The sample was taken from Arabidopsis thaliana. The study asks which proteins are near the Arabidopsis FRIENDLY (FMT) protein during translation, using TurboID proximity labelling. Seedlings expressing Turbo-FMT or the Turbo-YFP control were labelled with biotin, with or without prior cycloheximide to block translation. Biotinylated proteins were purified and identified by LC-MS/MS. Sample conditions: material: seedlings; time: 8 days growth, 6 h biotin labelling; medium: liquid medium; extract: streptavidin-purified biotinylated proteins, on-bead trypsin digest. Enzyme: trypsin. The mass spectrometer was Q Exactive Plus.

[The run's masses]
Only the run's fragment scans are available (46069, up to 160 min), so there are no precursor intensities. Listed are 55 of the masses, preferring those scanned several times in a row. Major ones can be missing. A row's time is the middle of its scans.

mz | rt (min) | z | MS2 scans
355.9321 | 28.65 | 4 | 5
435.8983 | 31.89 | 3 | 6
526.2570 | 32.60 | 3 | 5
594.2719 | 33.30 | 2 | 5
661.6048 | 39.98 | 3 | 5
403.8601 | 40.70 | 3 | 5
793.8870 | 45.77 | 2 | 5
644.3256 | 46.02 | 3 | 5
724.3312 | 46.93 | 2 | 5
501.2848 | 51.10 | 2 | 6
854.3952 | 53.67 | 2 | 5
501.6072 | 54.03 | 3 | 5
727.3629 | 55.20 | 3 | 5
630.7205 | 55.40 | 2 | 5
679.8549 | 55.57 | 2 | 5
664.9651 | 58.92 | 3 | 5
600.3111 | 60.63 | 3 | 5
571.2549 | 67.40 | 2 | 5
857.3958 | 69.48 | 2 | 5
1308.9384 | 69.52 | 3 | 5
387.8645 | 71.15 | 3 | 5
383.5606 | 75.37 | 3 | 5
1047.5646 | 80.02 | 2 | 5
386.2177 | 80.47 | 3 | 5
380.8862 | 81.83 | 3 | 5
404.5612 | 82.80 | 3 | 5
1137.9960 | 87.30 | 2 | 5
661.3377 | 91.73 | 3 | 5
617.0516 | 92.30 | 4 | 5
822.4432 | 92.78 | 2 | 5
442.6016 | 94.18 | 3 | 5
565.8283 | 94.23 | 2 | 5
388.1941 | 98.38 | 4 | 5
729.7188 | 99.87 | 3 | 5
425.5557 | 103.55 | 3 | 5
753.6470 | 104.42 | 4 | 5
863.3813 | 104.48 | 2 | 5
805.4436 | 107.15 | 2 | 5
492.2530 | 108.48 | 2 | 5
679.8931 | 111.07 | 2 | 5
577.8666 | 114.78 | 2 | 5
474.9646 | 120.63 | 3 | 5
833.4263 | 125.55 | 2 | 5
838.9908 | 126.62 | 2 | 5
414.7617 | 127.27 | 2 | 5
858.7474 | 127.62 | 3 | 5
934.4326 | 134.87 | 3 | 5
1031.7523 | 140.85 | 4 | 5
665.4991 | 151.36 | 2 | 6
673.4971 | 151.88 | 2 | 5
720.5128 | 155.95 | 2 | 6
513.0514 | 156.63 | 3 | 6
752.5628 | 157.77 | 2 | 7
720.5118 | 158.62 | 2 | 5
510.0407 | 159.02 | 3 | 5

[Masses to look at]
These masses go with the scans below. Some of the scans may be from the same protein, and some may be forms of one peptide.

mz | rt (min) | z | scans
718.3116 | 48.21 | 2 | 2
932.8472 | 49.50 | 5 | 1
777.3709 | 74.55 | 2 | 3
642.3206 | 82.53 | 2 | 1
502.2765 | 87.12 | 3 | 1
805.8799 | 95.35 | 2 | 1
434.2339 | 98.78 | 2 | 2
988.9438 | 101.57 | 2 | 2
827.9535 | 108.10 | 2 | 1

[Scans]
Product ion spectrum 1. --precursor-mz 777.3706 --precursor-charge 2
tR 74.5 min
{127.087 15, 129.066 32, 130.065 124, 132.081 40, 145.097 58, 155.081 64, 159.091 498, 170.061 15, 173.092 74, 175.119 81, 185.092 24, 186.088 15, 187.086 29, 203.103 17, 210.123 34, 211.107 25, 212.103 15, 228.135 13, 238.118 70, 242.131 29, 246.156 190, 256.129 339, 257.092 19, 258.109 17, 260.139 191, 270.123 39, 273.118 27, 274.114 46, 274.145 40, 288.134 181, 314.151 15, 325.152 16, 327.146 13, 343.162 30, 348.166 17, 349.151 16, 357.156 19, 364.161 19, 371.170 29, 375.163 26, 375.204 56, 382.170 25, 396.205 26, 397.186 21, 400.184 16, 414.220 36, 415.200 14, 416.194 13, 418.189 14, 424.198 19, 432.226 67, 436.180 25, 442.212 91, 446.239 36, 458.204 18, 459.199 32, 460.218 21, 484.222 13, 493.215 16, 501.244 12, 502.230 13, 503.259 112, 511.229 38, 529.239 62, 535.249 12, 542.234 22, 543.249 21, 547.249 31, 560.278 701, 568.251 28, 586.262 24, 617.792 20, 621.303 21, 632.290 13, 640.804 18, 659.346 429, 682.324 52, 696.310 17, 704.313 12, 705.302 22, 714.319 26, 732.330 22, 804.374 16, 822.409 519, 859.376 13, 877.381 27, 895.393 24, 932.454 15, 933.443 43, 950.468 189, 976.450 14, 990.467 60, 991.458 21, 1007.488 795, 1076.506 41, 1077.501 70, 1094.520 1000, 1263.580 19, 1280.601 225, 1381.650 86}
Proposed sequence: no reliable match

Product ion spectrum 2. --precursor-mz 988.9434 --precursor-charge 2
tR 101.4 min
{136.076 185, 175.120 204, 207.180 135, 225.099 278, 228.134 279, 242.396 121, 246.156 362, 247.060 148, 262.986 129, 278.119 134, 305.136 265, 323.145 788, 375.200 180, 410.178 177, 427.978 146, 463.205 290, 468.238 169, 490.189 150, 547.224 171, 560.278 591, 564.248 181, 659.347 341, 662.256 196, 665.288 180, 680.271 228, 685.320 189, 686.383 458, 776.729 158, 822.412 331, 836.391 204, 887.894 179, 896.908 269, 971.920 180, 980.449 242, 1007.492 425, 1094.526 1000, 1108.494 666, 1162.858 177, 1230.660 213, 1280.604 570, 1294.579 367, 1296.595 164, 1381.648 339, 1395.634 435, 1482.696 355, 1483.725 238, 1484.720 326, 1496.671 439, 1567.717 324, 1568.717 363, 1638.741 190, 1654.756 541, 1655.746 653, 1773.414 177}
Proposed sequence: no reliable match

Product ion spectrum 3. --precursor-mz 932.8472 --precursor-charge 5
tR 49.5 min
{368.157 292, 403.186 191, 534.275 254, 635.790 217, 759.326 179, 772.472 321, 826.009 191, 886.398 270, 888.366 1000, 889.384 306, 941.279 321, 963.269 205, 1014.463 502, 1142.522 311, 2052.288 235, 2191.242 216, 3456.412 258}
Proposed sequence: unknown

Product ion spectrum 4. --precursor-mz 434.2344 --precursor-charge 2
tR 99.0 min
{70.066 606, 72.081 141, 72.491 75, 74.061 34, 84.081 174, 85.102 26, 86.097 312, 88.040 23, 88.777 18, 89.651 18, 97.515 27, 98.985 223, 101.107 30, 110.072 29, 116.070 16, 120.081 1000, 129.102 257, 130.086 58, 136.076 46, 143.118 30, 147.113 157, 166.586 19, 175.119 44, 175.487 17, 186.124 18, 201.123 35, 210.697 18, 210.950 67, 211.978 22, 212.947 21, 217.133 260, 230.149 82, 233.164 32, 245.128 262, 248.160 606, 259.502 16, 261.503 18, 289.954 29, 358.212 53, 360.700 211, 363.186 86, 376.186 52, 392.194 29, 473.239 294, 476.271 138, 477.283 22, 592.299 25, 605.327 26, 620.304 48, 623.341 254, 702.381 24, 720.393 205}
Proposed sequence: FPFLESK
Confidence: near certain, 99%
Assigned peaks:
  70.07 immonium P
  84.08 immonium K-17
  86.10 immonium L/I
  101.11 immonium K
  120.08 immonium F
  129.10 y1-18
  130.09 y1-17
  147.11 y1
  217.13 a2
  245.13 b2
  358.21 internal PFL
  360.70 y6^2
  363.19 y3
  392.19 b3
  476.27 y4
  605.33 y5-18
  623.34 y5
  702.38 y6-18
  720.39 y6

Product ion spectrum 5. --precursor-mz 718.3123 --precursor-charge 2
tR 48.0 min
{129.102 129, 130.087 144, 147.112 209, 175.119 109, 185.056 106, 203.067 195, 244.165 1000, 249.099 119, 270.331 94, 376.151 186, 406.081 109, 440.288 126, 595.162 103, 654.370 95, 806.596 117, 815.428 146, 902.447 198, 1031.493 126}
Proposed sequence: DSSDESDGNSVVPK
Confidence: very likely, 90%
Assigned peaks:
  129.10 y1-18
  130.09 y1-17
  147.11 y1
  185.06 b2-18
  203.07 b2
  244.17 y2
  815.43 y8
  902.45 y9
  1031.49 y10

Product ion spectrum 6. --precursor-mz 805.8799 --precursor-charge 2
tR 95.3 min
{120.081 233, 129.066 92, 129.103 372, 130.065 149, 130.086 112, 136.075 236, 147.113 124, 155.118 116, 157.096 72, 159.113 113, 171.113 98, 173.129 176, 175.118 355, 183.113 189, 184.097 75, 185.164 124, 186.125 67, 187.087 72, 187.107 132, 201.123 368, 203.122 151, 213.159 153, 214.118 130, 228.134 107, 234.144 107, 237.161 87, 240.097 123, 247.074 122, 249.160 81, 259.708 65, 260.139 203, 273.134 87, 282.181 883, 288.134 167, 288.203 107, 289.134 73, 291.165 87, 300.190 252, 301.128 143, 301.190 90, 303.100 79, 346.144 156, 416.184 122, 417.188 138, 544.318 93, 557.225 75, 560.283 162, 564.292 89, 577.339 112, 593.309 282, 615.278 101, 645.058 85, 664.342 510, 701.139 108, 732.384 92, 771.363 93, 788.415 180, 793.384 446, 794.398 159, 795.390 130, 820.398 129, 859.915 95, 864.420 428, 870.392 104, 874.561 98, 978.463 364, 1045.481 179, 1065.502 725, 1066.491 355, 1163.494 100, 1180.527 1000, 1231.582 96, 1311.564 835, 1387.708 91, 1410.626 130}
Proposed sequence: LSVMDSNAEASSMIR
Confidence: near certain, 99%
Assigned peaks:
  159.11 internal SV-28
  173.13 a2
  175.12 y1
  183.11 b2-18
  187.11 internal SV
  201.12 b2
  247.07 internal MD
  282.18 b3-18
  288.20 y2
  300.19 b3
  346.14 internal VMD
  593.31 y5
  615.28 b6-18
  664.34 y6
  793.38 y7
  864.42 y8
  978.46 y9
  1065.50 y10
  1163.49 y11-17
  1180.53 y11
  1311.56 y12
  1410.63 y13

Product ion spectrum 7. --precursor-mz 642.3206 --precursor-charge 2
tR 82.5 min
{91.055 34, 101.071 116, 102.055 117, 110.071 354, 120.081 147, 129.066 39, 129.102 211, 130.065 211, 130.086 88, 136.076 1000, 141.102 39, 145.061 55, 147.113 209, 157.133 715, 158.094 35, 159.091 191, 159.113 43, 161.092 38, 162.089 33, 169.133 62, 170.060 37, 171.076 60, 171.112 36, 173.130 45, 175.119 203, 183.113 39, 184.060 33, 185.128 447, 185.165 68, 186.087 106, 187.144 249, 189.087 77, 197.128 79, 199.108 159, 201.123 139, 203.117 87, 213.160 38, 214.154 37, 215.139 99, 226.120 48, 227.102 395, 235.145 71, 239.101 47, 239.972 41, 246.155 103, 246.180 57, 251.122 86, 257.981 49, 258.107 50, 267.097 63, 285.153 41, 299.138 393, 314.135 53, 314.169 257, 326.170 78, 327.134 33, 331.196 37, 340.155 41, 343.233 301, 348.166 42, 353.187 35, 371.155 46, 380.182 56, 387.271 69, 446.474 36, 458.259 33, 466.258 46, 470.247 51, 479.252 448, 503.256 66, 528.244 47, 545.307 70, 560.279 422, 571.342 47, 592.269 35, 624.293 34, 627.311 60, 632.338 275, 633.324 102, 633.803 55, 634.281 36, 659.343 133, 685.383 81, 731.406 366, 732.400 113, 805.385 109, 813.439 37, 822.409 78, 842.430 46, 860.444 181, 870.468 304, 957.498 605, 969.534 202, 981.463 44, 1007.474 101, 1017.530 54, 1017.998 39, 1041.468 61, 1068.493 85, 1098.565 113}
Proposed sequence: YYPEVSLQER
Confidence: likely, 75%
Other possibilities: another sequence or form [long shot, 25%]
Assigned peaks:
  101.07 immonium Q
  102.06 immonium E
  136.08 immonium Y
  158.09 y1-17
  175.12 y1
  299.14 a2
  326.17 internal PEV
  327.13 b2
  470.25 y8-18^2
  479.25 y8^2
  545.31 y4
  632.34 y5
  633.80 prec-17^2
  634.28 b5-18
  731.41 y6
  842.43 y7-18
  860.44 y7
  957.50 y8

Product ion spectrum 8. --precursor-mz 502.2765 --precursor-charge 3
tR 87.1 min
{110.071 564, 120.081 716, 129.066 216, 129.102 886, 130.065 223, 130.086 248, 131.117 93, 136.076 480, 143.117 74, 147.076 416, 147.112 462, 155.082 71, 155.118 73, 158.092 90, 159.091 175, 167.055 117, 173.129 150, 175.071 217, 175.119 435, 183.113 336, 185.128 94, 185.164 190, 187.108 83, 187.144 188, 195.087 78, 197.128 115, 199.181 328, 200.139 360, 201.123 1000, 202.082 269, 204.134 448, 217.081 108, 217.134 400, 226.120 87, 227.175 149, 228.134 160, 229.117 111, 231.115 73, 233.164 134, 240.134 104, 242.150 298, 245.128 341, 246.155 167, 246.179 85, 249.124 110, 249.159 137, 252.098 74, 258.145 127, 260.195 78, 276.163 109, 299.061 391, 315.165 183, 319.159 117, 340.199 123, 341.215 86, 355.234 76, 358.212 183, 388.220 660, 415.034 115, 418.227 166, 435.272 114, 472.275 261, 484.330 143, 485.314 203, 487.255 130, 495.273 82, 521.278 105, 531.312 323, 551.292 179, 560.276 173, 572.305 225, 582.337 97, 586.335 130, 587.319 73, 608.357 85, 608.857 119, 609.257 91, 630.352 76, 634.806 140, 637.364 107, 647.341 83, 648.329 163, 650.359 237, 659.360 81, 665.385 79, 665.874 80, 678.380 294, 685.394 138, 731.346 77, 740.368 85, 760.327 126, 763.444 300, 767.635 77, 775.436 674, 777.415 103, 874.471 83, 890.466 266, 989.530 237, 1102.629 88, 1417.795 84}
Proposed sequence: SSNLLVDKNWTVK with an M+1 precursor
Confidence: very likely, 95%
Assigned peaks:
  129.10 y1-18
  130.09 y1-17
  147.08 a2
  147.11 y1
  159.09 immonium W
  175.07 b2
  246.18 y2
  388.22 y6^2
  495.27 y8^2
  608.36 y10^2
  608.86 y10^2 isotope
  647.34 y5
  665.39 y11^2
  775.44 y6
  890.47 y7
  989.53 y8
  1102.63 y9

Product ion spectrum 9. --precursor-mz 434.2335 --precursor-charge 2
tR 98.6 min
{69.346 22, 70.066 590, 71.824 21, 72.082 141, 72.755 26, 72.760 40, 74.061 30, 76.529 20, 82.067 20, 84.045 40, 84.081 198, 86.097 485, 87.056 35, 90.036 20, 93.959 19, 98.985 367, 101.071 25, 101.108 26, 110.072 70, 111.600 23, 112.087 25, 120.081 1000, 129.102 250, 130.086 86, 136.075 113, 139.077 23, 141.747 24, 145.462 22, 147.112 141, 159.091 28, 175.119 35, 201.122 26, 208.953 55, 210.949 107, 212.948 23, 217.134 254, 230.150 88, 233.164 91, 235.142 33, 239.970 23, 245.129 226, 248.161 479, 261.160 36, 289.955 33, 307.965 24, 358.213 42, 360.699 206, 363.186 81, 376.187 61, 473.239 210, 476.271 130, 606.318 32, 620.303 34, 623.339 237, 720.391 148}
Same precursor as scan 4 and at about the same time. Shared peaks include scan 4's b2, y1, y3, y4, y5, y6 and y6^2.
Proposed sequence: FPFLESK
Confidence: near certain, 98%
Assigned peaks:
  70.07 immonium P
  84.05 immonium E-18
  84.08 immonium K-17
  86.10 immonium L/I
  101.11 immonium K
  120.08 immonium F
  129.10 y1-18
  130.09 y1-17
  147.11 y1
  217.13 a2
  233.16 internal FL-28
  245.13 b2
  261.16 internal FL
  358.21 internal PFL
  360.70 y6^2
  363.19 y3
  476.27 y4
  606.32 y5-17
  623.34 y5
  720.39 y6

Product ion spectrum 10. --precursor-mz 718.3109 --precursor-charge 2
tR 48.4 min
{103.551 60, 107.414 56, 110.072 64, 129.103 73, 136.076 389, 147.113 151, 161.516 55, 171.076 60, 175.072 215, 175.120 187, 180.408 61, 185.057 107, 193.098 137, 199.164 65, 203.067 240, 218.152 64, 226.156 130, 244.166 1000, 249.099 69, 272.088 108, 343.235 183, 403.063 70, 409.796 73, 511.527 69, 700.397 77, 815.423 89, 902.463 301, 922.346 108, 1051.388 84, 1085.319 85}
Same precursor as scan 5 and at about the same time. Shared peaks include that scan's b2, y1, y2, y8 and y9.
Proposed sequence: DSSDESDGNSVVPK
Confidence: near certain, 99%
Assigned peaks:
  129.10 y1-18
  147.11 y1
  175.07 a2
  185.06 b2-18
  203.07 b2
  226.16 y2-18
  244.17 y2
  272.09 b3-18
  343.24 y3
  700.40 y7
  815.42 y8
  902.46 y9

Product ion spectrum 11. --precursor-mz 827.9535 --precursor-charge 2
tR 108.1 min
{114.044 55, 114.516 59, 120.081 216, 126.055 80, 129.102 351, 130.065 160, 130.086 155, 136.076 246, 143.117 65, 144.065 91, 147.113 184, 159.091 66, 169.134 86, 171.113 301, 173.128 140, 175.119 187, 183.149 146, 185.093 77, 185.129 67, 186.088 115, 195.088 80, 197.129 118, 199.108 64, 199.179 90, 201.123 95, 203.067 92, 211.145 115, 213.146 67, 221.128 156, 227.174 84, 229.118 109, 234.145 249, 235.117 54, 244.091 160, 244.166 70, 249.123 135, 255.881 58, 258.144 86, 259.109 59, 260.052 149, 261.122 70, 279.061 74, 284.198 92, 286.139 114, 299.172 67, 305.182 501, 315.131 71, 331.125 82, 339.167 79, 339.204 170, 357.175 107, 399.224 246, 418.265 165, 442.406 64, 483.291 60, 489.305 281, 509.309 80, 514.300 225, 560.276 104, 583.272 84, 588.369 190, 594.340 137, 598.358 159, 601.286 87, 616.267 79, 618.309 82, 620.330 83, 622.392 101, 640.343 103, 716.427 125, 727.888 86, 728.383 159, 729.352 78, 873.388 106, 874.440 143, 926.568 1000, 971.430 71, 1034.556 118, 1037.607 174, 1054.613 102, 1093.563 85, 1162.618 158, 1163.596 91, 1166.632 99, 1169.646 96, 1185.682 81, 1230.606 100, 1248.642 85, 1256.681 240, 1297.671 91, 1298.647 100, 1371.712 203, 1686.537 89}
Proposed sequence: LGLDSDQPIQVAIASK
Confidence: near certain, 99%
Assigned peaks:
  129.10 y1-18
  130.09 y1-17
  143.12 a2
  147.11 y1
  171.11 b2
  234.15 y2
  284.20 b3
  286.14 internal GLD
  299.17 internal QVA
  305.18 y3
  331.13 internal SDQ
  339.20 internal QPI
  399.22 b4
  418.27 y4
  489.31 y5
  509.31 internal PIQVA
  583.27 b6-18
  588.37 y6
  601.29 b6
  620.33 y12-17^2
  622.39 internal PIQVAI
  716.43 y7
  729.35 b7
  926.57 y9
  1037.61 y10-17
  1054.61 y10
  1169.65 y11
  1256.68 y12
  1371.71 y13

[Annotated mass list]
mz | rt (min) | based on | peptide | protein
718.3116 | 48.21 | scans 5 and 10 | DSSDESDGNSVVPK | a variant or close relative of non-specific serine/threonine protein kinase (Q9C902)
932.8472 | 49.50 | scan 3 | unknown | -
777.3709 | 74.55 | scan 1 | unknown | -
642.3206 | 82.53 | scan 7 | YYPEVSLQER (uncertain) | NUP93A, if the peptide is right
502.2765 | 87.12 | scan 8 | SSNLLVDKNWTVK with an M+1 precursor | non-specific serine/threonine protein kinase (Q9C902)
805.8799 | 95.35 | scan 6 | LSVMDSNAEASSMIR | NUP93A
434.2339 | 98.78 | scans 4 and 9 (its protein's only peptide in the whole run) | FPFLESK | At5g61290 (or a close relative) (rests on one peptide)
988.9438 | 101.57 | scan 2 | unknown | -
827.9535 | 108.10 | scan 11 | LGLDSDQPIQVAIASK | non-specific serine/threonine protein kinase (Q9C902)

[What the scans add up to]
- Scans 5, 8, 10 and 11: 3 peptides of non-specific serine/threonine protein kinase (At3g06620, Q9C902) or of its close relatives.